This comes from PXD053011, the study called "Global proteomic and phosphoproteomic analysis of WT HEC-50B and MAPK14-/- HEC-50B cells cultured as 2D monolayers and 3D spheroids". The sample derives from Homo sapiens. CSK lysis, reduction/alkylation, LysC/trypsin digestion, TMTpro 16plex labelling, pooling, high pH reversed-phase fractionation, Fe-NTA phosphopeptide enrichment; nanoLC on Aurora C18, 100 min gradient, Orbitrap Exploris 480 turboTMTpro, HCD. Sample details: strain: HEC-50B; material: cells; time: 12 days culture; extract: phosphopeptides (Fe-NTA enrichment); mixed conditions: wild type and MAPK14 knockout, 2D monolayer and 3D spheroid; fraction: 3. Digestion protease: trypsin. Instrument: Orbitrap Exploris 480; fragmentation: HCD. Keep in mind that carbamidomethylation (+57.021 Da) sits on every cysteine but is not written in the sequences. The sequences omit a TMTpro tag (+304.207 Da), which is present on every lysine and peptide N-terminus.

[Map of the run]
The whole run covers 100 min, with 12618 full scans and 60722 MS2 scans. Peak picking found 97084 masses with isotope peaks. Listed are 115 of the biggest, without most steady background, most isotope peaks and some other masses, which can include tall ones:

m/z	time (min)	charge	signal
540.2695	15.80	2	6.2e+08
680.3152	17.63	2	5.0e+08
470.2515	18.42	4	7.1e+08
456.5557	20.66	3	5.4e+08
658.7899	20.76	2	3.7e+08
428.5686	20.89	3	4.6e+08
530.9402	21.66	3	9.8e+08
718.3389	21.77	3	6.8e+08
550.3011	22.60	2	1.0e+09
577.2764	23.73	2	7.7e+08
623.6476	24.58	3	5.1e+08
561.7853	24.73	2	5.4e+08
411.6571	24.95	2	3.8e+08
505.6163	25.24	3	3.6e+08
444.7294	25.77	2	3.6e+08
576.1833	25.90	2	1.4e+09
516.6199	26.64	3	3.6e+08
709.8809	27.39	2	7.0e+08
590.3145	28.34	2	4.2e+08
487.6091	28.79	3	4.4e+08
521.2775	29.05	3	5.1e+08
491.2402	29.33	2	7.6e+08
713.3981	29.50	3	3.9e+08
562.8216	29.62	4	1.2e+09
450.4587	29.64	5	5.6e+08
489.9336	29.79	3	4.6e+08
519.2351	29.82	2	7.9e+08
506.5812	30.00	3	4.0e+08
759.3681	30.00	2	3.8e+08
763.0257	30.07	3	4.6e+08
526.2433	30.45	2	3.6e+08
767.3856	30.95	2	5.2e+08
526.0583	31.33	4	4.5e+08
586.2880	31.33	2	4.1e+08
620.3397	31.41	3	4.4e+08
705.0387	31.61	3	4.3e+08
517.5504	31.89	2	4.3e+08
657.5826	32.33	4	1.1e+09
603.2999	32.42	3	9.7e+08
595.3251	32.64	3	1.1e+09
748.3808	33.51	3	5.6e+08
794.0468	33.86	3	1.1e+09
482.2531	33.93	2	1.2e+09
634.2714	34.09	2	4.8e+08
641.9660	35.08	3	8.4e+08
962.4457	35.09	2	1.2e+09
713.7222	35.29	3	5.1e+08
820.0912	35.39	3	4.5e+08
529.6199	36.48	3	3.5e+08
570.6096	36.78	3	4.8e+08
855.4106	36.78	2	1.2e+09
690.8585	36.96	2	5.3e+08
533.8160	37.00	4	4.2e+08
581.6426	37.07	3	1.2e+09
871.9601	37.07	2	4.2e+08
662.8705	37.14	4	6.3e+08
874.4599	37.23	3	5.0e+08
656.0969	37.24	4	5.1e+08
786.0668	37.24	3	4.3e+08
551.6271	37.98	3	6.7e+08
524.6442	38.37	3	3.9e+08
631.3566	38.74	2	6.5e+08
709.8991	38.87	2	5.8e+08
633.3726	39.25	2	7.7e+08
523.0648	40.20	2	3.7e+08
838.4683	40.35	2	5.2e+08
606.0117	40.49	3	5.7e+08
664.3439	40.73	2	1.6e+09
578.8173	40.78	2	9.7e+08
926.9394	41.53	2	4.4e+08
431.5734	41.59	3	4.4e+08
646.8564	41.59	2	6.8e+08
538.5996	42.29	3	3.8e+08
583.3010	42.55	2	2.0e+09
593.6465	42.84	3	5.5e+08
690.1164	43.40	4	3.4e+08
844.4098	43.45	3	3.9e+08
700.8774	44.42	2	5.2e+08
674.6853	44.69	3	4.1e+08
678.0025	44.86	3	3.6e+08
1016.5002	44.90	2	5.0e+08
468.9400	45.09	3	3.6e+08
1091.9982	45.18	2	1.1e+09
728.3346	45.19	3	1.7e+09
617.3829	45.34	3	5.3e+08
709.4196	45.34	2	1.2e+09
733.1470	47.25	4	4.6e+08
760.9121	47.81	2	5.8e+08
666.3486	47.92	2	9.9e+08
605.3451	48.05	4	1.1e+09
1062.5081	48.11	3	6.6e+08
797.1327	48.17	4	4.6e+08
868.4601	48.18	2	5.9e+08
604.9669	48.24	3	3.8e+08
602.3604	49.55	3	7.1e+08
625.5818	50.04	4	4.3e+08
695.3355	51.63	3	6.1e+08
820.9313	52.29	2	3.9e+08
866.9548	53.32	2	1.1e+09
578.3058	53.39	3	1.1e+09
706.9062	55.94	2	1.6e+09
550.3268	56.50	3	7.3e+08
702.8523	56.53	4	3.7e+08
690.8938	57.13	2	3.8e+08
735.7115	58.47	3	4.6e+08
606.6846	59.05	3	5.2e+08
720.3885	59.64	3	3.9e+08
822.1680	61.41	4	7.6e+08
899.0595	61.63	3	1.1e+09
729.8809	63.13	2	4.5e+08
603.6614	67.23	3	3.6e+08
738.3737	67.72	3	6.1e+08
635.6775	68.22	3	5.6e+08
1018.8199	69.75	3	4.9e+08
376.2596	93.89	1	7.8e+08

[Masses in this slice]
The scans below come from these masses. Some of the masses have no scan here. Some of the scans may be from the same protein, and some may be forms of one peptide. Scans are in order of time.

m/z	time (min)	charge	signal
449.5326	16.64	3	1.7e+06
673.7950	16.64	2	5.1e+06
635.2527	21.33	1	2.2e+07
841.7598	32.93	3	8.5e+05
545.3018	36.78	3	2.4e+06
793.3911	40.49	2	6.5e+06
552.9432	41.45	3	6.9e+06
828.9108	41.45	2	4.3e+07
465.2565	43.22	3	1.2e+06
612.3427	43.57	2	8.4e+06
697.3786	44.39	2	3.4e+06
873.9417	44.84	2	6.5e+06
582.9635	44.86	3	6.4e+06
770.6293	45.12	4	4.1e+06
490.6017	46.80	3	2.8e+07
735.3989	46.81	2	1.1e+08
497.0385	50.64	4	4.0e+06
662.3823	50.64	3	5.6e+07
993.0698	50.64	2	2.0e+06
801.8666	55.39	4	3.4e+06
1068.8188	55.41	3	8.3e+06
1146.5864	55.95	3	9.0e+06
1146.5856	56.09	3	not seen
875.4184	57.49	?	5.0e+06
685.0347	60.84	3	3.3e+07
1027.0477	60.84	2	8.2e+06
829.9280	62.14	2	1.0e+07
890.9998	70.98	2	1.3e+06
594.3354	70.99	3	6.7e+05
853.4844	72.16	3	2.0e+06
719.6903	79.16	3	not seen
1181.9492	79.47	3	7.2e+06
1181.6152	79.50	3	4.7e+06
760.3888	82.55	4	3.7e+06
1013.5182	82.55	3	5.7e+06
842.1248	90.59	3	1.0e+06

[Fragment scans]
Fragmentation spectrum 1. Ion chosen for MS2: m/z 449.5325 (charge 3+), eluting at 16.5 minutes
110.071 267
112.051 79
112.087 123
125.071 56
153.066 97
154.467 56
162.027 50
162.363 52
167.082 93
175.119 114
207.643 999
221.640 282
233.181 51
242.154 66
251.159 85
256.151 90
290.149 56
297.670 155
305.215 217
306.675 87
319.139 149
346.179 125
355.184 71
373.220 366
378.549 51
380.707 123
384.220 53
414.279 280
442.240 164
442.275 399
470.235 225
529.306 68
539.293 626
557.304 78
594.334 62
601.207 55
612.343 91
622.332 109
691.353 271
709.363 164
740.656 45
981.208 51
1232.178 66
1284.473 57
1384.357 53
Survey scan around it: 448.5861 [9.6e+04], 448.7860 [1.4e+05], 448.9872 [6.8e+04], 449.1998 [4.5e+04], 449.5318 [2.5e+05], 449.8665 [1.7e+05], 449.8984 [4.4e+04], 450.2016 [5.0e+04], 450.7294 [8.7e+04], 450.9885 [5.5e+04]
Fragment ions:
y1 175.119
y3 373.220
y5^2 319.139
b1 442.275
b1^2 221.640
b2 529.306
y4-H3PO4 442.240
y5-H3PO4 539.293
b2-H2O^2 256.151
b3-H3PO4 612.343
b3-H3PO4^2 306.675
a1 414.279
Imm-H 110.071
Imm-R-NH3 112.087
whole tag 305.215
Proposed peptides:
- HST[+79.9663]PS[+79.9663]PTR (90%)
- HS[+79.9663]TPS[+79.9663]PTR (5%)
The peaks do not settle the modification site.
Source protein: E3 SUMO-protein ligase RanBP2 (RANBP2, P49792)

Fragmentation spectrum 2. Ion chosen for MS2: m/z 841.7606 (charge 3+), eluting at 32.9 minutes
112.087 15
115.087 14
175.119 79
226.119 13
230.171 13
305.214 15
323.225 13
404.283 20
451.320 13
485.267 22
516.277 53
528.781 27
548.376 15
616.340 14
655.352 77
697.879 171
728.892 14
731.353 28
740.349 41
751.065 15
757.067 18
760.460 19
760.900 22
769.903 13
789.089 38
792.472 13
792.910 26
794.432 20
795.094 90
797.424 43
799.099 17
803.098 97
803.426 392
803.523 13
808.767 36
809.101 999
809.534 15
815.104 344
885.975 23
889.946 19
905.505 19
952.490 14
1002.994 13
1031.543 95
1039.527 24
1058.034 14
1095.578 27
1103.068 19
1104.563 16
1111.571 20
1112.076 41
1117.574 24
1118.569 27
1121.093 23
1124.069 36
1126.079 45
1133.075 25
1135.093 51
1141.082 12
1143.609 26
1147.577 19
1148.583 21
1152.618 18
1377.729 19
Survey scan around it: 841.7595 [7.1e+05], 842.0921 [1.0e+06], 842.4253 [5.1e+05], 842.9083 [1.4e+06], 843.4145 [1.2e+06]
Fragment ions:
y1 175.119
y6 655.352
y9^2 485.267
y10^2 528.781
y13^2 697.879
b1 404.283
b5 905.505
y7-NH3 794.432
y9-NH3 952.490
y10-NH3 1039.527
y11-NH3 1152.618
y13-NH3 1377.729
y15-H3PO4^2 760.900
y17-H3PO4^2 889.946
b7-H3PO4 1031.543
b7-H3PO4^2 516.277
b11-H3PO4^2 728.892
b14-H3PO4^2 885.975
parent-H3PO4^3 809.101
int(PQ) 226.119
Imm-R-NH3 112.087
whole tag 305.214
Proposed peptides:
- VSREEGS[+79.9663]PQLSSARPSPAQR (90%)
Source protein: Pleckstrin homology domain-containing family G member 1 (PLEKHG1, Q9ULL1)

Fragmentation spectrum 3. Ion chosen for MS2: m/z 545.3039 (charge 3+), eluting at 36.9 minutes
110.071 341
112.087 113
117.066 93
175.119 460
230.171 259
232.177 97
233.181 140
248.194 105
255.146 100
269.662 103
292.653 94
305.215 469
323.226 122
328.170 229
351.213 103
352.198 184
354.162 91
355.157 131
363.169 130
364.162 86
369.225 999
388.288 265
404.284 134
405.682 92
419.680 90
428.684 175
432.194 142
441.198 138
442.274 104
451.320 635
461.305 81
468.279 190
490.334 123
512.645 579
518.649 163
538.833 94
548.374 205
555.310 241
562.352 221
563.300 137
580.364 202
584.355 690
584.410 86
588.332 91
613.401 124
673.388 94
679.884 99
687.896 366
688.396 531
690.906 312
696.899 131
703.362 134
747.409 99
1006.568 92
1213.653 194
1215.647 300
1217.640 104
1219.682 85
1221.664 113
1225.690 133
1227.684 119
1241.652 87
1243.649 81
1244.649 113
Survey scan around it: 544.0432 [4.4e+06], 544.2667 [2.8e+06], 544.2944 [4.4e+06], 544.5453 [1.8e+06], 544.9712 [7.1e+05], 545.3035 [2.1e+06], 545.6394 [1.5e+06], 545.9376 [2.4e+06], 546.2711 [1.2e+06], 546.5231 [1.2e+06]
Fragment ions:
y1 175.119
y3 369.225
b1 468.279
b2 555.310
y2-NH3 255.146
y3-H2O 351.213
y3-NH3 352.198
b5-H3PO4^2 584.355
parent-H3PO4^3 512.645
Imm-R-NH3 112.087
whole tag 305.215
Proposed peptides:
- YSPKT[+79.9663]PPR (95%)
Source protein: E3 SUMO-protein ligase RanBP2 (RANBP2, P49792) (or a close relative)

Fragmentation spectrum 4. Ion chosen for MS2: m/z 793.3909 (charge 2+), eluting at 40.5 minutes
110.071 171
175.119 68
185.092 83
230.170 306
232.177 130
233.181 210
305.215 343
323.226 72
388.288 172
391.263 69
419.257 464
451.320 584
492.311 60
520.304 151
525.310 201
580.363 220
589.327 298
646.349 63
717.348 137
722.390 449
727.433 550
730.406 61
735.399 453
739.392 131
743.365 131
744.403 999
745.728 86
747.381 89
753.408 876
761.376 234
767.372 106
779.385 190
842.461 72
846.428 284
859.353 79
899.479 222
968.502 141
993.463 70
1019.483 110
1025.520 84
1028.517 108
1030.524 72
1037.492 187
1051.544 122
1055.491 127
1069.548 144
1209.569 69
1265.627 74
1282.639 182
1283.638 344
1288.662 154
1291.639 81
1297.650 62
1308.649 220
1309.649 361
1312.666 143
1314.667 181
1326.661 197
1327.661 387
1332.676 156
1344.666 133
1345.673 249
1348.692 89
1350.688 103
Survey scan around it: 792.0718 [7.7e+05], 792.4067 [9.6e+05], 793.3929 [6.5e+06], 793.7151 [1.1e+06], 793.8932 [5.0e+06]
Fragment ions:
y1 451.320
y2 580.363
y3 727.433
y4 842.461
y5 899.479
b1 419.257
b2 520.304
b5 859.353
y6-H3PO4 968.502
y7-H3PO4 1069.548
b3-H3PO4 589.327
b4-H3PO4 646.349
b5-H3PO4 761.376
b7-H3PO4 1037.492
a1 391.263
a2 492.311
parent-H3PO4^2 744.403
whole tag 305.215
Proposed peptides:
- NTS[+79.9663]GDFEK (99%)
Source protein: E3 SUMO-protein ligase RanBP2 (RANBP2, P49792) (or a close relative)

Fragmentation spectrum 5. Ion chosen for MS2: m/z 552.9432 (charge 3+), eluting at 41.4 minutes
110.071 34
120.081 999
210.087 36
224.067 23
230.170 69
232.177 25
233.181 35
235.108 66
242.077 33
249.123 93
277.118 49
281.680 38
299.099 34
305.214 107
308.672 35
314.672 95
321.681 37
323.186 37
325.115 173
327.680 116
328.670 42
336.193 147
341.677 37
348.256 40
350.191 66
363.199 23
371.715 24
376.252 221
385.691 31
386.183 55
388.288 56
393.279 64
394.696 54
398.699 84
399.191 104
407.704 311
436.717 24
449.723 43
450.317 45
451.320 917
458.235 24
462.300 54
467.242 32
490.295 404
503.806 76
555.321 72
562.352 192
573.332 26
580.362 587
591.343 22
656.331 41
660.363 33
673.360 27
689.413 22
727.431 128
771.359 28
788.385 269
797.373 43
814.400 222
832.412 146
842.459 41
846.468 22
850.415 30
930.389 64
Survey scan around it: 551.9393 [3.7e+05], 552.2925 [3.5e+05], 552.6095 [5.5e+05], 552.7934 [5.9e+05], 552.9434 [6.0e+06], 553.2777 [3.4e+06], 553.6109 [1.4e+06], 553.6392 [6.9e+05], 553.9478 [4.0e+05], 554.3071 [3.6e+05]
Against scan 4, the neutral mass is about 71.04 Da heavier. Shared peaks include scan 4's y1, y2, y3 and y4. Shifted by that mass: that scan's b1 to 490.295 (b2 here), b2 to 591.343 (b3 here), b5 to 930.389 (b6 here).
Fragment ions:
y1 451.320
y2 580.362
y3 727.431
y4 842.459
b1 376.252
b2 490.295
b3 591.343
b6 930.389
y2-H2O 562.352
y2-H2O^2 281.680
b3-H2O 573.332
b4-H3PO4 660.363
b6-H3PO4 832.412
a1 348.256
a2 462.300
int(FE-CO) 249.123
int(FE) 277.118
Imm-F 120.081
whole tag 305.214
Proposed peptides:
- ANTS[+79.9663]GDFEK (95%)
Source protein: E3 SUMO-protein ligase RanBP2 (RANBP2, P49792) (or a close relative)

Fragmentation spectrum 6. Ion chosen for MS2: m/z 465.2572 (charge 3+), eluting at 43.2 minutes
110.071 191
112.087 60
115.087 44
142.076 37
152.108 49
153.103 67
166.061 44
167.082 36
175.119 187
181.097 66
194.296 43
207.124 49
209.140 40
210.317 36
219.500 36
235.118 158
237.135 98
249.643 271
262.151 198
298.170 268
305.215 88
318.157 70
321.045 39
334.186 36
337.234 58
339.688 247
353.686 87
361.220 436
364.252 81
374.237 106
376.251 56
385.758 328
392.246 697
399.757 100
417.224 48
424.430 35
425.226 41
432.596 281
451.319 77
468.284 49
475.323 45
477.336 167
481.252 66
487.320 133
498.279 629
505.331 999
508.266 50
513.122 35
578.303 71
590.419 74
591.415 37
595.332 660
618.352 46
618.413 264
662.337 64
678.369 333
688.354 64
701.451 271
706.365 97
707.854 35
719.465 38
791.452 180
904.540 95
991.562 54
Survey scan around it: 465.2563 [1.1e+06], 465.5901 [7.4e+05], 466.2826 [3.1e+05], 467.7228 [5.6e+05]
Fragment ions:
y1 175.119
y2 262.151
y3 361.220
y4 498.279
y4^2 249.643
y5 595.332
y5^2 298.170
b1 392.246
b2 505.331
b3 618.413
y4-NH3 481.252
y5-NH3 578.303
y6-H3PO4 678.369
y6-H3PO4^2 339.688
y7-H3PO4 791.452
y8-H3PO4 904.540
b2-H2O 487.320
b4-H3PO4 701.451
b6-H3PO4^2 468.284
b6-H2O^2 508.266
a1 364.252
a2 477.336
a3 590.419
parent-H3PO4^3 432.596
int(PH-CO) 207.124
int(HV-CO) 209.140
int(PH) 235.118
int(HV) 237.135
int(PHV) 334.186
Imm-H 110.071
Imm-R-NH3 112.087
whole tag 305.215
Proposed peptides:
- SLIT[+79.9663]PHVSR (99%)
Source protein: E3 SUMO-protein ligase RanBP2 (RANBP2, P49792) (or a close relative)

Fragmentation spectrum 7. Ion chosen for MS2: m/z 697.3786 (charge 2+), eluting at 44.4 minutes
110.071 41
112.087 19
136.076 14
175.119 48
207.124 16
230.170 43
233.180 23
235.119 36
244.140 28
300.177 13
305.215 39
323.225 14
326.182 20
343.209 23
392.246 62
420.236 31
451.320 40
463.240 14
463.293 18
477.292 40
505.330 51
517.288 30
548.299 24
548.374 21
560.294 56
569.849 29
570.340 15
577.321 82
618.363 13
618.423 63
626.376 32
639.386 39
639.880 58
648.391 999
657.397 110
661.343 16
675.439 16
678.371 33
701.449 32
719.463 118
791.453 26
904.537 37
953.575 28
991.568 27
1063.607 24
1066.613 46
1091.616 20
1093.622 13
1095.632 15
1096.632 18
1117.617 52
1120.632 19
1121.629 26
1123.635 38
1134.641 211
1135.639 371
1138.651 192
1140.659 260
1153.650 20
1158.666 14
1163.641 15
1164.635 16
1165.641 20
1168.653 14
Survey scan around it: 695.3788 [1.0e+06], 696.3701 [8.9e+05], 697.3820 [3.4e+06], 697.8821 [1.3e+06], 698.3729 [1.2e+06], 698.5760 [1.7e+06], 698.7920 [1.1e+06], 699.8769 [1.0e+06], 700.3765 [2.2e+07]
Same neutral mass as scan 6, in a different charge state. A modification may sit on another residue here, which would move the fragments between the two sites. Recurring here: that scan's b1, b2 and y1.
Fragment ions:
y1 175.119
b1 392.246
b2 505.330
b4 719.463
b6 953.575
b6^2 477.292
y2-H3PO4 244.140
y3-H3PO4 343.209
y5-H3PO4 577.321
y6-H3PO4 678.371
y7-H3PO4 791.453
y8-H3PO4 904.537
b4-H2O 701.449
parent-H3PO4^2 648.391
int(PH-CO) 207.124
int(PH) 235.119
Imm-H 110.071
Imm-R-NH3 112.087
whole tag 305.215
Proposed peptides:
- SLITPHVS[+79.9663]R (99%)
Source protein: E3 SUMO-protein ligase RanBP2 (RANBP2, P49792) (or a close relative)

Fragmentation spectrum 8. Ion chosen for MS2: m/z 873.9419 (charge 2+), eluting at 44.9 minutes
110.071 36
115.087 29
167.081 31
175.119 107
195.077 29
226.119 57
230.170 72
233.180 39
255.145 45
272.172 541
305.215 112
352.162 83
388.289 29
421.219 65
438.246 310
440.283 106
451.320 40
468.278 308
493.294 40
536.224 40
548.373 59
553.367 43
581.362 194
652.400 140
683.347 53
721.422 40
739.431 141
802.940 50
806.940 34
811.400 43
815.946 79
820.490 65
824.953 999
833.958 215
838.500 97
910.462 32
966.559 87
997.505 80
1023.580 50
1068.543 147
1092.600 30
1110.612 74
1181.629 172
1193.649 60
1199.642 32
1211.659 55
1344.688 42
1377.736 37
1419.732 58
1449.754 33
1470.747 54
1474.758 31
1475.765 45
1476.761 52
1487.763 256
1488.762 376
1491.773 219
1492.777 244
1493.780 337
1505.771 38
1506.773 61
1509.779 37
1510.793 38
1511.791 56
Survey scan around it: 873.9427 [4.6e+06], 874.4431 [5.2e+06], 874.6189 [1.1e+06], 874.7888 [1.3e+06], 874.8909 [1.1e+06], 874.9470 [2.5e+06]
Fragment ions:
y1 175.119
y2 272.172
y4 536.224
b1 468.278
b2 581.362
b3 652.400
b4 739.431
b5 838.500
b6 966.559
b7 1023.580
b8 1110.612
b9 1211.659
y2-NH3 255.145
y4-H3PO4 438.246
y7-H3PO4 683.347
y8-H3PO4 811.400
y10-H3PO4 997.505
y11-H3PO4 1068.543
y12-H3PO4 1181.629
b4-H2O 721.422
b5-H2O 820.490
b8-H2O 1092.600
b9-H2O 1193.649
b11-H3PO4 1377.736
a1 440.283
a2 553.367
parent-H3PO4^2 824.953
whole tag 305.215
Proposed peptides:
- YIASVQGSTPS[+79.9663]PR (99%)
Source protein: E3 SUMO-protein ligase RanBP2 (RANBP2, P49792)

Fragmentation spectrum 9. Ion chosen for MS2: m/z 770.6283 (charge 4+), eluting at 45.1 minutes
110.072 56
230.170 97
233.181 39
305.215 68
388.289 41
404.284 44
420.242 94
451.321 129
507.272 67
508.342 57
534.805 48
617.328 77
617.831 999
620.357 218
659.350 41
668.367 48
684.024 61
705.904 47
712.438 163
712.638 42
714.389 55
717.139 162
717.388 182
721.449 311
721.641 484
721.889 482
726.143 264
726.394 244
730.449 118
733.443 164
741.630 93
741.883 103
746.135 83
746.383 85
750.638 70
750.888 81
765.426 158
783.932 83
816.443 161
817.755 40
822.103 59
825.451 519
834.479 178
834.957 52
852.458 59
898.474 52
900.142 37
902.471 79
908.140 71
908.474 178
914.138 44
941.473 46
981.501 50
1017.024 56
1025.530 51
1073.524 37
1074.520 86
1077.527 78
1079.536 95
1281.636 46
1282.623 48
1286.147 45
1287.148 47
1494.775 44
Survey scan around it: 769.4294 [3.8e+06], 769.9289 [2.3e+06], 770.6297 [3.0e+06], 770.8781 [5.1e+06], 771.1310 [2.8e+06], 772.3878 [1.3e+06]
Fragment ions:
y1 451.321
y2 508.342
y3 668.367
y4 765.426
y5 852.458
y6 981.501
y8^2 617.831
b1 420.242
b2 507.272
b3 620.357
b4 733.443
b7^2 534.805
b10^2 705.904
y9-H3PO4^2 659.350
y16-H3PO4^2 1074.520
y20-H3PO4^2 1281.636
b12-H3PO4^2 783.932
parent-H3PO4^4 746.135
Imm-H 110.072
whole tag 305.215
parent-H3PO4^4 13C 746.383
Proposed peptides:
- DSLITPHVSRSS[+79.9663]T[+79.9663]PRESPCGK (55%)
- DSLITPHVSRS[+79.9663]ST[+79.9663]PRESPCGK (20%)
- DSLITPHVS[+79.9663]RSST[+79.9663]PRESPCGK (20%)
The peaks do not settle the modification site.
Source protein: E3 SUMO-protein ligase RanBP2 (RANBP2, P49792) (or a close relative)

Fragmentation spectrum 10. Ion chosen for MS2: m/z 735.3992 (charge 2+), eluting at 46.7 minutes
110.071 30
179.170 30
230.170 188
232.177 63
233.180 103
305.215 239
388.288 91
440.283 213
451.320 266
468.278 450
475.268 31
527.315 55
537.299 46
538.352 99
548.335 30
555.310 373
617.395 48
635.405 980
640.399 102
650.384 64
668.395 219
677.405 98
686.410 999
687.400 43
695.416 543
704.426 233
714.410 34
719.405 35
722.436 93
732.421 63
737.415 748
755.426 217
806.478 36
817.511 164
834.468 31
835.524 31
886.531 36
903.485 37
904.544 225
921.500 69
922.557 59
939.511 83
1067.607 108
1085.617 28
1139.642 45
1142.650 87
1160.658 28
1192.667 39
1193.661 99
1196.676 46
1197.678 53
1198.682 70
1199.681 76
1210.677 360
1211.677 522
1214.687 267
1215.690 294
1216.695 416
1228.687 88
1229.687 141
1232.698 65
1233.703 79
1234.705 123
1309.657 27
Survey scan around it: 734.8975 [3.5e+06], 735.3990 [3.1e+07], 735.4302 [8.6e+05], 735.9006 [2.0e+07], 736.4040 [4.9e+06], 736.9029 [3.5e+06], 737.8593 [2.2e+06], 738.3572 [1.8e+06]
Fragment ions:
y1 451.320
y2 538.352
y3 635.405
b1 468.278
b2 555.310
b3 668.395
y3-H2O 617.395
y4-H3PO4 704.426
y5-H3PO4 817.511
y6-H3PO4 904.544
b2-H2O 537.299
b3-H2O 650.384
b4-H3PO4 737.415
b5-H3PO4 834.468
b6-H3PO4 921.500
a1 440.283
a2 527.315
a3 640.399
parent-H3PO4^2 686.410
whole tag 305.215
Proposed peptides:
- YSLS[+79.9663]PSK (99%)
Source protein: E3 SUMO-protein ligase RanBP2 (RANBP2, P49792) (or a close relative)

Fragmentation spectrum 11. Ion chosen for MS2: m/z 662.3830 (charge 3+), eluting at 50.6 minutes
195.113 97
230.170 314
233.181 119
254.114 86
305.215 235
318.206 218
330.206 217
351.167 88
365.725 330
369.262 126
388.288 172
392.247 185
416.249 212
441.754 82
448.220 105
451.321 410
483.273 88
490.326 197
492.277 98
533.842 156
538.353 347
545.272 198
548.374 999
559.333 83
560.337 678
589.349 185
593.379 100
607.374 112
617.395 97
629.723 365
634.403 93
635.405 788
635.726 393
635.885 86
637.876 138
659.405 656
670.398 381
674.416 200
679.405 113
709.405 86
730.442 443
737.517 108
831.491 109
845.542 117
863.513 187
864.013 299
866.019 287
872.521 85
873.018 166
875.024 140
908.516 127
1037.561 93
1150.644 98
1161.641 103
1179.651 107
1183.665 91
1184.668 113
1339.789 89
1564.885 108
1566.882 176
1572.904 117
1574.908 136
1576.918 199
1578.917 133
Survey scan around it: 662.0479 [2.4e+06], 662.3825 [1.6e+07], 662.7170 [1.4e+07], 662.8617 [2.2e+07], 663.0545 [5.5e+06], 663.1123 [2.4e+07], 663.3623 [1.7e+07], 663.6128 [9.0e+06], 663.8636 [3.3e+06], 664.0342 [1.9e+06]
Fragment ions:
y1 451.321
y2 548.374
b1 737.517
b1^2 369.262
b3^2 490.326
b4^2 533.842
b5^2 607.374
b6^2 635.885
y3-H3PO4 617.395
y4-H3PO4 674.416
y6-H3PO4 908.516
y7-H3PO4 1037.561
y8-H3PO4 1150.644
b7-H3PO4 1339.789
b7-H3PO4^2 670.398
parent-H3PO4^3 629.723
whole tag 305.215
Proposed peptides:
- KIESFGS[+79.9663]PK (99%)
Source protein: E3 SUMO-protein ligase RanBP2 (RANBP2, P49792)

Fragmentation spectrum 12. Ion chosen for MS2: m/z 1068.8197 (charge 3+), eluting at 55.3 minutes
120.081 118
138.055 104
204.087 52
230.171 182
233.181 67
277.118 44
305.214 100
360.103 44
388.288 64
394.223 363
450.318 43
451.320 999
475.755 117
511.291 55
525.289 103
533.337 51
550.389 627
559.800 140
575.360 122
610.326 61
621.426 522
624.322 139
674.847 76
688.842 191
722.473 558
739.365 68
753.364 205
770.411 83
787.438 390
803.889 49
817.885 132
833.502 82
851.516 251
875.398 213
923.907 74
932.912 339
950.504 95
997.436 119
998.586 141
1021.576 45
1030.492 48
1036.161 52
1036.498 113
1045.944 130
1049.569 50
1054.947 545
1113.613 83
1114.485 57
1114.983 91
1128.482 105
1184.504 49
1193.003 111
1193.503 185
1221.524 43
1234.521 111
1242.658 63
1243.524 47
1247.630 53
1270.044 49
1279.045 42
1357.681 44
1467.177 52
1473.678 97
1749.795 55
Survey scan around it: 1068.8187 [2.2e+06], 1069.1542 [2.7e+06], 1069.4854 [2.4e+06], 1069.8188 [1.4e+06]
Fragment ions:
y1 451.320
y2 550.389
y3 621.426
y4 722.473
y5 851.516
y6 998.586
y7 1113.613
y8 1242.658
y9 1357.681
b2 575.360
b4 787.438
b4^2 394.223
b5 950.504
b5^2 475.755
b6 1049.569
b6^2 525.289
y5-H2O 833.502
b4-NH3 770.411
b7-H3PO4^2 559.800
b8-H3PO4 1247.630
b8-H3PO4^2 624.322
b9-H3PO4^2 688.842
b10-H3PO4^2 753.364
b11-H3PO4^2 817.885
b12-H3PO4 1749.795
b12-H3PO4^2 875.398
b13-H3PO4^2 932.912
b14-H3PO4^2 997.436
b15-H3PO4^2 1054.947
b16-H3PO4^2 1128.482
b17-H3PO4^2 1193.003
b18-H3PO4^2 1243.524
b19-H3PO4^2 1279.045
a6 1021.576
parent-H3PO4^3 1036.161
int(FE) 277.118
int(EDD) 360.103
Imm-F 120.081
whole tag 305.214
parent-H3PO4^3 13C 1036.498
b17-H3PO4^2 13C 1193.503
Proposed peptides:
- NRPDYVS[+79.9663]EEEEDDEDFETAVK (99%)
Source protein: E3 SUMO-protein ligase RanBP2 (RANBP2, P49792)

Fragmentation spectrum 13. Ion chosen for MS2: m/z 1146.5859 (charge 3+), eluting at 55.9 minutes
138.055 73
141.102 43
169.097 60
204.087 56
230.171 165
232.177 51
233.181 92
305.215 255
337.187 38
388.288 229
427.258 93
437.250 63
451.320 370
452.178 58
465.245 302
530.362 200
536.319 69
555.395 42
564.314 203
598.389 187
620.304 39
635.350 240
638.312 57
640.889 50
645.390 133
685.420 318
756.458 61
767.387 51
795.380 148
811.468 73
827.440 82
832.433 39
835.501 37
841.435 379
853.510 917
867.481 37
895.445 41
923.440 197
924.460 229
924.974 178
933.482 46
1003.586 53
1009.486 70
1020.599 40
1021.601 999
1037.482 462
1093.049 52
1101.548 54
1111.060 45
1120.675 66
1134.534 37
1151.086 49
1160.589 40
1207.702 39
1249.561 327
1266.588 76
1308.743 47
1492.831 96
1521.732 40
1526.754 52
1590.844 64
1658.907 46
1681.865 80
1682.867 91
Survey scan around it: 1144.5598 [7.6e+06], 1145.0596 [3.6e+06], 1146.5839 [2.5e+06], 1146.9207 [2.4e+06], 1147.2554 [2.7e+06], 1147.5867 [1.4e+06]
Fragment ions:
y1 451.320
y2 598.389
y3 685.420
y4 756.458
y5 853.510
y5^2 427.258
y7 1021.601
y8 1120.675
y9 1207.702
y10 1308.743
y12 1492.831
b1 465.245
b2 564.314
b3 635.350
b4 795.380
b5 923.440
b6 1037.482
b7 1134.534
b8 1249.561
b9 1681.865
b9^2 841.435
y5-H2O 835.501
y7-H2O 1003.586
y14-H3PO4 1658.907
b9-H2O^2 832.433
a1 437.250
a2 536.319
a4 767.387
a5 895.445
a6 1009.486
int(PA-CO) 141.102
int(PA) 169.097
int(PAPA) 337.187
int(KP) 530.362
int(PDK) 645.390
whole tag 305.215
b9 13C 1682.867
Proposed peptides:
- CVACQNPDKPS[+79.9663]PSTSVPAPASFK (95%)
Source protein: E3 SUMO-protein ligase RanBP2 (RANBP2, P49792)

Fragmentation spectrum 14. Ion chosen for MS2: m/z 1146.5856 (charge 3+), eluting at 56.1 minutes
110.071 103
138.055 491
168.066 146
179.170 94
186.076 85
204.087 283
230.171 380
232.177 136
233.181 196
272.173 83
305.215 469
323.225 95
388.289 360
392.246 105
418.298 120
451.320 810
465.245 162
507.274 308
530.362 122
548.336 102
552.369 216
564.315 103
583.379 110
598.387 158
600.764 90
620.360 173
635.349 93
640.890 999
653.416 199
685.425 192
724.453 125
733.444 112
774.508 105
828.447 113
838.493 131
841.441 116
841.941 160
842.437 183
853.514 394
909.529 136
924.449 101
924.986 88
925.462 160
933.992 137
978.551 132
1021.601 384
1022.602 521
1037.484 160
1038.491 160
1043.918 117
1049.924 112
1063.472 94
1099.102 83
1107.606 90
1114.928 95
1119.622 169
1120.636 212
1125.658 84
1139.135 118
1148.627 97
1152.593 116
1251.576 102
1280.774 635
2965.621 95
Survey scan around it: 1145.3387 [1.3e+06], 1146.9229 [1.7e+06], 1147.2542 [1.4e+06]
The same precursor as scan 13 and at about the same time. The peaks in common include that scan's b3, b6, b9^2, y1, y2, y3, y5 and y7.
Fragment ions:
y1 451.320
y2 598.387
y3 685.425
y5 853.514
y7 1021.601
y16^2 1152.593
b1 465.245
b2 564.315
b3 635.349
b6 1037.484
b9^2 841.441
whole tag 305.215
b9^2 13C 841.941
b9^2 13C2 842.437
b6 13C 1038.491
Proposed peptides:
- CVACQNPDKPS[+79.9663]PSTSVPAPASFK (55%)
- CVACQNPDKPSPSTS[+79.9663]VPAPASFK (20%)
- CVACQNPDKPSPS[+79.9663]TSVPAPASFK (15%)
- CVACQNPDKPSPST[+79.9663]SVPAPASFK (10%)
The peaks do not settle the modification site.
Source protein: E3 SUMO-protein ligase RanBP2 (RANBP2, P49792)

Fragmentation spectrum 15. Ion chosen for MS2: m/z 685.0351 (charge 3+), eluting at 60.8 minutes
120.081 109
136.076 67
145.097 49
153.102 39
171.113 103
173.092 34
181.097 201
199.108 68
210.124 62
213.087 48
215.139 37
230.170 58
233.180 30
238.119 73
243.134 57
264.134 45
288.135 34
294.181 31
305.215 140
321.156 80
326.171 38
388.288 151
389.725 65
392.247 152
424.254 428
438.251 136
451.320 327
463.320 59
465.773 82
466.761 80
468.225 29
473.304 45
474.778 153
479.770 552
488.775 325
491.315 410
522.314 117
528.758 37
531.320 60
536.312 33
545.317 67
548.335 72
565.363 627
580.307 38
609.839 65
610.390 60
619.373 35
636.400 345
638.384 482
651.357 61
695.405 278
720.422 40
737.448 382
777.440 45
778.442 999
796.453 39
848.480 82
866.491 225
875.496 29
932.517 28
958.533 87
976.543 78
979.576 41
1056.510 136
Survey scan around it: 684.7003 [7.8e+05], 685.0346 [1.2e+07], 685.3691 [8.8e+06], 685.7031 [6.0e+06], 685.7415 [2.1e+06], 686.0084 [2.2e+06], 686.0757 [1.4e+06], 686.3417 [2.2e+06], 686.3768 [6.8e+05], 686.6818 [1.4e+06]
Fragment ions:
y1 451.320
y2 565.363
y3 636.400
y4 737.448
y5 866.491
y6 979.576
b1 392.247
b2 491.315
b3 638.384
b4 695.405
y2-NH3 548.335
y3-NH3 619.373
y4-NH3 720.422
y5-H2O 848.480
b2-H2O 473.304
b5-H3PO4 778.442
b6-H3PO4 875.496
b7-H3PO4 976.543
b7-H2O 1056.510
a2 463.320
a3 610.390
int(TA-CO) 145.097
int(PT-CO) 171.113
int(TA) 173.092
int(PT-H2O) 181.097
int(PT) 199.108
int(TL) 215.139
int(LE) 243.134
Imm-F 120.081
whole tag 305.215
Proposed peptides:
- SVFGT[+79.9663]PTLETANK (99%)
Source protein: E3 SUMO-protein ligase RanBP2 (RANBP2, P49792)

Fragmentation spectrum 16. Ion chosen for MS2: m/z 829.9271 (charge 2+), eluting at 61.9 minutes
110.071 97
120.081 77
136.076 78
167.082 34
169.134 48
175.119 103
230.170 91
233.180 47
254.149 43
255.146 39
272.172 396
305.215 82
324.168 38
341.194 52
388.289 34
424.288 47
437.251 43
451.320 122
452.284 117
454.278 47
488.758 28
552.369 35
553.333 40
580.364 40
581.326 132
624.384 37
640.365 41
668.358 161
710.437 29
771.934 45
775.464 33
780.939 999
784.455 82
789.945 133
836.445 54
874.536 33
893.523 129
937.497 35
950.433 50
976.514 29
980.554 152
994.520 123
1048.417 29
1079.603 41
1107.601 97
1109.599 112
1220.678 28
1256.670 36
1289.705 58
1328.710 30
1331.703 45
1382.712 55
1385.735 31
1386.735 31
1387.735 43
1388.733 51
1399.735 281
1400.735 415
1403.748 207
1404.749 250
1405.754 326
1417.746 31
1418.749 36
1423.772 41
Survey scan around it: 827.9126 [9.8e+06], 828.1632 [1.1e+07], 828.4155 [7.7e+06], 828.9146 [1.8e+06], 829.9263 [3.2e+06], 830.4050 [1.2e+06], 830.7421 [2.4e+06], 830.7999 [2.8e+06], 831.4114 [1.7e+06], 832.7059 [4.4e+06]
Fragment ions:
y1 175.119
y2 272.172
b1 452.284
b2 581.326
b3 668.358
b5 836.445
b6 937.497
b7 994.520
b8 1107.601
b9 1220.678
y2-NH3 255.146
y3-H3PO4 341.194
y4-H3PO4 454.278
y6-H3PO4 624.384
y9-H3PO4 893.523
y10-H3PO4 980.554
y11-H3PO4 1109.599
b7-H2O 976.514
b10-H3PO4 1289.705
a1 424.288
a2 553.333
a3 640.365
a8 1079.603
parent-H3PO4^2 780.939
Imm-F 120.081
whole tag 305.215
Proposed peptides:
- FESPATGILS[+79.9663]PR (99%)
Source protein: E3 SUMO-protein ligase RanBP2 (RANBP2, P49792)

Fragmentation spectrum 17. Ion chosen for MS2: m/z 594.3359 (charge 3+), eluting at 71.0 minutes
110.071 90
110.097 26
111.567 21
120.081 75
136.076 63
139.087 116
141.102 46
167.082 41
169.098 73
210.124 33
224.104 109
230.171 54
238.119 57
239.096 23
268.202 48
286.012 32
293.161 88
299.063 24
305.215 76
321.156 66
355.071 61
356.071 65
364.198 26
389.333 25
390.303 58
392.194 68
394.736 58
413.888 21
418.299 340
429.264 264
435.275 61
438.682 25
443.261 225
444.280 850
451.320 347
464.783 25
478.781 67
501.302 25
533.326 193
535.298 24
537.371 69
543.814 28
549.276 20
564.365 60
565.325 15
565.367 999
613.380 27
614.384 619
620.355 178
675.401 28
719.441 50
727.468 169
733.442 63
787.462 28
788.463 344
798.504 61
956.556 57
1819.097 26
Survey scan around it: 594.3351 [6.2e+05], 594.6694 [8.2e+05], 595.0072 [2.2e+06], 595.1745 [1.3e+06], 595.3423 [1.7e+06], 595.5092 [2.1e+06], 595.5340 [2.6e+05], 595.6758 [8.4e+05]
Fragment ions:
y1 451.320
y2 614.384
y3 727.468
y4 798.504
b1 418.299
b2 565.367
b4 719.441
b5-H3PO4 788.463
b7-H3PO4 956.556
a1 390.303
a2 537.371
int(PA-CO) 141.102
int(PA) 169.098
Imm-F 120.081
Imm-Y 136.076
whole tag 305.215
Proposed peptides:
- LFPGS[+79.9663]PAIYK (99%)
Source protein: E3 SUMO-protein ligase RanBP2 (RANBP2, P49792) (or a close relative)

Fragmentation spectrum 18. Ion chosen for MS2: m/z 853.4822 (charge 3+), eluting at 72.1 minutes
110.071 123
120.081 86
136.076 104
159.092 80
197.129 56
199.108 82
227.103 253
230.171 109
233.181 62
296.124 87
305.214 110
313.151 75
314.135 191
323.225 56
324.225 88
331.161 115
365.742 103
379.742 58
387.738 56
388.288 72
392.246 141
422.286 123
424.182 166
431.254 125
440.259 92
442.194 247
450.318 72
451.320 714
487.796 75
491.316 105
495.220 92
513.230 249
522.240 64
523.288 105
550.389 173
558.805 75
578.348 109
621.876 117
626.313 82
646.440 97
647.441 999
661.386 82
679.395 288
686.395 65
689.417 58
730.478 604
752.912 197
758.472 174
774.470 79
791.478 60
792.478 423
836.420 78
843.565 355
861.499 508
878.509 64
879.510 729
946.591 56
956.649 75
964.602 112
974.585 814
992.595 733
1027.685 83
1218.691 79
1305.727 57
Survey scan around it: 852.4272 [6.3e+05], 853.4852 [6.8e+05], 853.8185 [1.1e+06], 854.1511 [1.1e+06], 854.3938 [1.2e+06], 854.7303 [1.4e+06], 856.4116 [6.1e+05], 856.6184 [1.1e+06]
Fragment ions:
y1 451.320
y2 550.389
y3 647.441
y3^2 324.225
b1 392.246
b2 491.316
b3 578.348
b4 679.395
b5 792.478
b6 879.510
b7 992.595
b9 1218.691
b10 1305.727
y4-H3PO4 730.478
y4-H3PO4^2 365.742
y5-H3PO4 843.565
y5-H3PO4^2 422.286
y6-H3PO4 956.649
y7-H3PO4 1027.685
y12-H3PO4^2 791.478
b4-H2O 661.386
b5-H2O 774.470
b6-H2O 861.499
b7-H2O 974.585
a7 964.602
int(PV) 197.129
int(PE-CO) 199.108
int(PE) 227.103
int(PES-H2O) 296.124
int(PES) 314.135
int(PESQ) 442.194
int(PESQA) 513.230
int(PESQAL) 626.313
whole tag 305.214
Proposed peptides:
- SVSTLSLPESQALLT[+79.9663]PVK (99%)
Source protein: Pleckstrin homology domain-containing family G member 1 (PLEKHG1, Q9ULL1)

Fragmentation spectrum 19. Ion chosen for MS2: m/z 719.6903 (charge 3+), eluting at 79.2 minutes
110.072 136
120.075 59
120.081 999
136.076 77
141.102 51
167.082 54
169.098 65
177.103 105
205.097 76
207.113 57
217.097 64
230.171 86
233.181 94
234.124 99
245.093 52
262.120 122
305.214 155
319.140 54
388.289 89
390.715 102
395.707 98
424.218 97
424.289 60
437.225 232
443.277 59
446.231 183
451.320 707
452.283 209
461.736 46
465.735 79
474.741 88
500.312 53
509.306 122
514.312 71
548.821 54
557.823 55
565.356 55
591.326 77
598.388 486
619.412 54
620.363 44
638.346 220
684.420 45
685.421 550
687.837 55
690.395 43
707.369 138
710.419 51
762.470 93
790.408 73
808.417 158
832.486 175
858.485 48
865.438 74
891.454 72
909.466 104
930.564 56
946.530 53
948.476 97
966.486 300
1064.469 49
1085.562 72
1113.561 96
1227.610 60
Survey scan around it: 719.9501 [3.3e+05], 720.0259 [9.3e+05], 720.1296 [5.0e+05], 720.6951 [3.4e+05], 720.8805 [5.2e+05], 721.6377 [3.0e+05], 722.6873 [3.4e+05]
Fragment ions:
y1 451.320
y2 598.388
y3 685.421
y4 832.486
y5 946.530
b1 452.283
b2 509.306
b3 638.346
b7 1064.469
b4-H3PO4 707.369
b5-H3PO4 808.417
b6-H3PO4 909.466
b7-H3PO4 966.486
b8-H3PO4 1113.561
a1 424.289
int(GF-CO) 177.103
int(GF) 205.097
int(FN-CO) 234.124
int(FN) 262.120
int(GFN) 319.140
Imm-F 120.081
whole tag 305.214
Proposed peptides:
- FGES[+79.9663]TTGFNFSFK (75%)
- FGEST[+79.9663]TGFNFSFK (15%)
- FGESTT[+79.9663]GFNFSFK (10%)
The peaks do not settle the modification site.
Source protein: E3 SUMO-protein ligase RanBP2 (RANBP2, P49792)

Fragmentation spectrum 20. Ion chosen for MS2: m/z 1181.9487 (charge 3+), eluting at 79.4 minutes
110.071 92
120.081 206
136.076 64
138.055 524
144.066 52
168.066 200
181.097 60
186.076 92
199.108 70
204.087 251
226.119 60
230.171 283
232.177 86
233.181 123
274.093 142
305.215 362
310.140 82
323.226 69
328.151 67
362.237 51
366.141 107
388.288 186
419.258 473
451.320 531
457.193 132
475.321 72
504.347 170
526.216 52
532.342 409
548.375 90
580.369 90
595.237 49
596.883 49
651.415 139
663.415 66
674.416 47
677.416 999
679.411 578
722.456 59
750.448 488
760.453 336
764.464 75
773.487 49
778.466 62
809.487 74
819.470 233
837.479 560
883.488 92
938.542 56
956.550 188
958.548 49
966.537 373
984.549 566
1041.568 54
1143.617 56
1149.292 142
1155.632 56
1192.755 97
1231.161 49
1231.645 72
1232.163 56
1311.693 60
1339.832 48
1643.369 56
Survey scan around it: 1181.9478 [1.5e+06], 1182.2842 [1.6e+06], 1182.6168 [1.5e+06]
Fragment ions:
y1 451.320
y2 580.369
y3 677.416
b1 419.258
b2 532.342
b3 679.411
b4 750.448
b5 837.479
b6 984.549
b9 1311.693
y4-H3PO4 760.453
y5-H3PO4 1192.755
y5-H3PO4^2 596.883
y6-H3PO4 1339.832
y16-H3PO4^2 1231.161
b5-H2O 819.470
b6-H2O 966.537
a2 504.347
a3 651.415
a4 722.456
a5 809.487
a6 956.550
int(PT-H2O) 181.097
int(PT) 199.108
int(PTE-H2O) 310.140
int(PTE) 328.151
int(PTEE) 457.193
Imm-F 120.081
Imm-Y 136.076
whole tag 305.215
Proposed peptides:
- NLFASFPTEESSINYTFKT[+79.9663]PEK via the M+1 peak (95%)
Source protein: E3 SUMO-protein ligase RanBP2 (RANBP2, P49792)

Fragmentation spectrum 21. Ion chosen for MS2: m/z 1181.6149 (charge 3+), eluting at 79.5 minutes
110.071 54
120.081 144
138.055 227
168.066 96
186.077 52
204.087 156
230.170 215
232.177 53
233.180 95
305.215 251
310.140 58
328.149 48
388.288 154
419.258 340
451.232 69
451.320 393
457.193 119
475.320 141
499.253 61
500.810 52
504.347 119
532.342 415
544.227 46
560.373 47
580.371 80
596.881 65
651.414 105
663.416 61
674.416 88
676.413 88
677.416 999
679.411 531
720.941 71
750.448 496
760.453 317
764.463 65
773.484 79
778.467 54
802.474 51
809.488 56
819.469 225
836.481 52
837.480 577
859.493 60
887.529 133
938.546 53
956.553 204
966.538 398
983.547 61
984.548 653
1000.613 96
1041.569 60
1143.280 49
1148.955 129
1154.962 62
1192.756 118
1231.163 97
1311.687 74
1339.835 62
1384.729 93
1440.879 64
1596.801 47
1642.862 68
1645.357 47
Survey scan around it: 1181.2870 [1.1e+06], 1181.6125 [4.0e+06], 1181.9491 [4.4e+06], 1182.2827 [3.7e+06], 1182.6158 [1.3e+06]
Fragment ions:
y1 451.320
y3 677.416
b1 419.258
b2 532.342
b3 679.411
b4 750.448
b5 837.480
b6 984.548
b9 1311.687
y4-H3PO4 760.453
y5-H3PO4 1192.756
y5-H3PO4^2 596.881
y6-H3PO4 1339.835
y7-H3PO4 1440.879
y7-H3PO4^2 720.941
y8-H3PO4^2 802.474
y9-H3PO4^2 859.493
y16-H3PO4^2 1231.163
b5-H2O 819.469
b6-H2O 966.538
b12-H2O 1596.801
b19-H3PO4^2 1384.729
a2 504.347
a3 651.414
a5 809.488
a6 956.553
parent-H3PO4^3 1148.955
int(PTE-H2O) 310.140
int(PTE) 328.149
int(PTEE) 457.193
int(PTEES) 544.227
Imm-F 120.081
whole tag 305.215
Proposed peptides:
- NLFASFPTEESSINYTFKT[+79.9663]PEK (99%)
Source protein: E3 SUMO-protein ligase RanBP2 (RANBP2, P49792)

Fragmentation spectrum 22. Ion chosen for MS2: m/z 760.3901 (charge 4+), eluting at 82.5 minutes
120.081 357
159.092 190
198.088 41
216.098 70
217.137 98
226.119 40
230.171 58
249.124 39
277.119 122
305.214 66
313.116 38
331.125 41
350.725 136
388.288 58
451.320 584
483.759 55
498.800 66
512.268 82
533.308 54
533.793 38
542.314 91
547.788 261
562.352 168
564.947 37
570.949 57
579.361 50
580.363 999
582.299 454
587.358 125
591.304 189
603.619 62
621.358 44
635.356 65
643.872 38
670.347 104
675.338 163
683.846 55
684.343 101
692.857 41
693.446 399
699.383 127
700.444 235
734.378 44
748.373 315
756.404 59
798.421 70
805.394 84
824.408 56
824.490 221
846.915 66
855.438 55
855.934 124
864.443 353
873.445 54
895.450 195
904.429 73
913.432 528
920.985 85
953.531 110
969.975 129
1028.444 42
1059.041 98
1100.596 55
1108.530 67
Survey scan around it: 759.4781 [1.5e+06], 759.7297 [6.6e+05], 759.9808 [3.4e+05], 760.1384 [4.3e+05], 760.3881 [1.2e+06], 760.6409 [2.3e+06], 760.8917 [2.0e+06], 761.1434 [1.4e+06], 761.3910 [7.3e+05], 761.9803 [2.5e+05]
Fragment ions:
y1 451.320
y2 580.363
y3 693.446
y4 824.490
y5 953.531
y6 1100.596
b4 798.421
b6^2 483.759
b7^2 512.268
b8^2 547.788
b9^2 591.304
b10^2 684.343
b11^2 748.373
b12^2 805.394
b14^2 913.432
b15^2 969.975
y2-H2O 562.352
b3-H3PO4 587.358
b4-H3PO4 700.444
b4-H3PO4^2 350.725
b8-H3PO4^2 498.800
b9-H3PO4^2 542.314
b9-H2O^2 582.299
b10-H3PO4^2 635.356
b10-H2O^2 675.338
b11-H3PO4^2 699.383
b12-H3PO4^2 756.404
b13-H2O^2 846.915
b14-H3PO4^2 864.443
b14-H2O^2 904.429
b15-H3PO4^2 920.985
b17-H3PO4^2 1059.041
int(NT-H2O) 198.088
int(NT) 216.098
int(PAG) 226.119
int(FE-CO) 249.124
int(FE) 277.119
int(NTD-H2O) 313.116
int(NTD) 331.125
Imm-F 120.081
Imm-W 159.092
whole tag 305.214
Proposed peptides:
- RGS[+79.9663]LPAGASWQNTDLFEMIEK (99%)
Source protein: Isoform 3 of Rap1 GTPase-activating protein 1 (RAP1GAP, P47736-3)

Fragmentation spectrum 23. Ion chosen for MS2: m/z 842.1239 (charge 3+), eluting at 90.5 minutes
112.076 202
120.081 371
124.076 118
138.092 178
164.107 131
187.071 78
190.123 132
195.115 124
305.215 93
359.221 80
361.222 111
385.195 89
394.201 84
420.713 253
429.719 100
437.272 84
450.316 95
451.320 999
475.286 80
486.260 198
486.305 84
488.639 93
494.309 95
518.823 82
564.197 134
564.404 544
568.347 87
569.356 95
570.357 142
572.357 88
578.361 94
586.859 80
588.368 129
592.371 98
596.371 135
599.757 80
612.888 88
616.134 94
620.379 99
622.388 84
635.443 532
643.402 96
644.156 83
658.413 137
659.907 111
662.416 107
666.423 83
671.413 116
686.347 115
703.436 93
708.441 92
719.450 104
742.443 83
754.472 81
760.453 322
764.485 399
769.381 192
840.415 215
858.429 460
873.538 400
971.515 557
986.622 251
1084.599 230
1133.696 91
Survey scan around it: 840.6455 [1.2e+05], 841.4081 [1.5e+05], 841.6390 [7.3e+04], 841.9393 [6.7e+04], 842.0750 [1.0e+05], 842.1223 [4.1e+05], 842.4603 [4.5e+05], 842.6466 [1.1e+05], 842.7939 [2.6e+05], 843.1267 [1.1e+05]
Fragment ions:
y1 451.320
y2 564.404
y3 635.443
y4 764.485
b3 686.347
b5 858.429
b6 971.515
b7 1084.599
b2-H3PO4 475.286
b3-H3PO4 588.368
b4-H2O 769.381
b5-H3PO4 760.453
b5-H2O 840.415
b6-H3PO4 873.538
b7-H3PO4 986.622
b8-H3PO4 1133.696
int(GE) 187.071
Imm-F 120.081
whole tag 305.215
Proposed peptides:
- ST[+79.9663]ITALLFGEDDLEALK (50%)
- S[+79.9663]TITALLFGEDDLEALK (45%)
The peaks do not settle the modification site.
Source protein: Small G protein signaling modulator 3 (SGSM3, Q96HU1)

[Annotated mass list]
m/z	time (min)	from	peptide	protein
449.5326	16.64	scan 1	HST[+79.9663]PS[+79.9663]PTR (site uncertain)	RANBP2
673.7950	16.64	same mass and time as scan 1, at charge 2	HST[+79.9663]PS[+79.9663]PTR (site uncertain)	RANBP2
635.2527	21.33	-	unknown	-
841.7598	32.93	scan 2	VSREEGS[+79.9663]PQLSSARPSPAQR	PLEKHG1
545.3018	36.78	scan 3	YSPKT[+79.9663]PPR	RANBP2 (or a close relative)
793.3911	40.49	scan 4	NTS[+79.9663]GDFEK	RANBP2 (or a close relative)
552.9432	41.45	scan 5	ANTS[+79.9663]GDFEK	RANBP2 (or a close relative)
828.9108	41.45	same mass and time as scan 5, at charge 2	ANTS[+79.9663]GDFEK	RANBP2 (or a close relative)
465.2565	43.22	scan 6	SLIT[+79.9663]PHVSR	RANBP2 (or a close relative)
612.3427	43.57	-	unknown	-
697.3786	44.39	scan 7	SLITPHVS[+79.9663]R	RANBP2 (or a close relative)
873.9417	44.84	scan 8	YIASVQGSTPS[+79.9663]PR	RANBP2
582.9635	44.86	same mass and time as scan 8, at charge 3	YIASVQGSTPS[+79.9663]PR	RANBP2
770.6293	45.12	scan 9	DSLITPHVSRSS[+79.9663]T[+79.9663]PRESPCGK (site uncertain)	RANBP2 (or a close relative)
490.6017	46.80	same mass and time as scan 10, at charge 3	YSLS[+79.9663]PSK	RANBP2 (or a close relative)
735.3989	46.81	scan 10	YSLS[+79.9663]PSK	RANBP2 (or a close relative)
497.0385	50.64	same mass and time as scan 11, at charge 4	KIESFGS[+79.9663]PK	RANBP2
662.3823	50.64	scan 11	KIESFGS[+79.9663]PK	RANBP2
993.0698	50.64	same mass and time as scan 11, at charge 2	KIESFGS[+79.9663]PK	RANBP2
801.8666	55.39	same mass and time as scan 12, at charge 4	NRPDYVS[+79.9663]EEEEDDEDFETAVK	RANBP2
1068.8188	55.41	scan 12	NRPDYVS[+79.9663]EEEEDDEDFETAVK	RANBP2
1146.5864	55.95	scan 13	CVACQNPDKPS[+79.9663]PSTSVPAPASFK	RANBP2
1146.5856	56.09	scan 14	CVACQNPDKPS[+79.9663]PSTSVPAPASFK (site uncertain)	RANBP2
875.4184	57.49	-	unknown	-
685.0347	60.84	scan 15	SVFGT[+79.9663]PTLETANK	RANBP2
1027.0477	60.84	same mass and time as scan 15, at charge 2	SVFGT[+79.9663]PTLETANK	RANBP2
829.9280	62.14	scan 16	FESPATGILS[+79.9663]PR	RANBP2
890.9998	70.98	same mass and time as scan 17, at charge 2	LFPGS[+79.9663]PAIYK	RANBP2 (or a close relative)
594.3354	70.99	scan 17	LFPGS[+79.9663]PAIYK	RANBP2 (or a close relative)
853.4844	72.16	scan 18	SVSTLSLPESQALLT[+79.9663]PVK	PLEKHG1
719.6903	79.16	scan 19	FGES[+79.9663]TTGFNFSFK (site uncertain)	RANBP2
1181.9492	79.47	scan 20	NLFASFPTEESSINYTFKT[+79.9663]PEK via the M+1 peak	RANBP2
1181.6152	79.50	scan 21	NLFASFPTEESSINYTFKT[+79.9663]PEK	RANBP2
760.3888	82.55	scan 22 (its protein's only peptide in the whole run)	RGS[+79.9663]LPAGASWQNTDLFEMIEK	RAP1GAP (rests on one peptide)
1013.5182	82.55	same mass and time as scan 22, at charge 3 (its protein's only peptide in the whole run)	RGS[+79.9663]LPAGASWQNTDLFEMIEK	RAP1GAP (rests on one peptide)
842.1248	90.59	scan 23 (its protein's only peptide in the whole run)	ST[+79.9663]ITALLFGEDDLEALK (site uncertain)	SGSM3 (rests on one peptide)

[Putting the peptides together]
- Scans 1, 3, 4, 5, 6, 7, 8, 9, 10, 11, 12, 13, 14, 15, 16, 17, 19, 20 and 21: 16 peptides of E3 SUMO-protein ligase RanBP2 (RANBP2, P49792). These scans cover residues 11-23, 124-133, 777-791, 795-802, 946-957, 1140-1152, 1563-1585, 1990-1998, 2260-2272, 2446-2466, 2595-2616, 2662-2682 and 3201-3209 of its 3224 residues. 7 of the peptides could also come from a close relative.
- Scans 2 and 18: 2 peptides of Pleckstrin homology domain-containing family G member 1 (PLEKHG1, Q9ULL1). These scans cover residues 491-510 and 887-904 of its 1385 residues.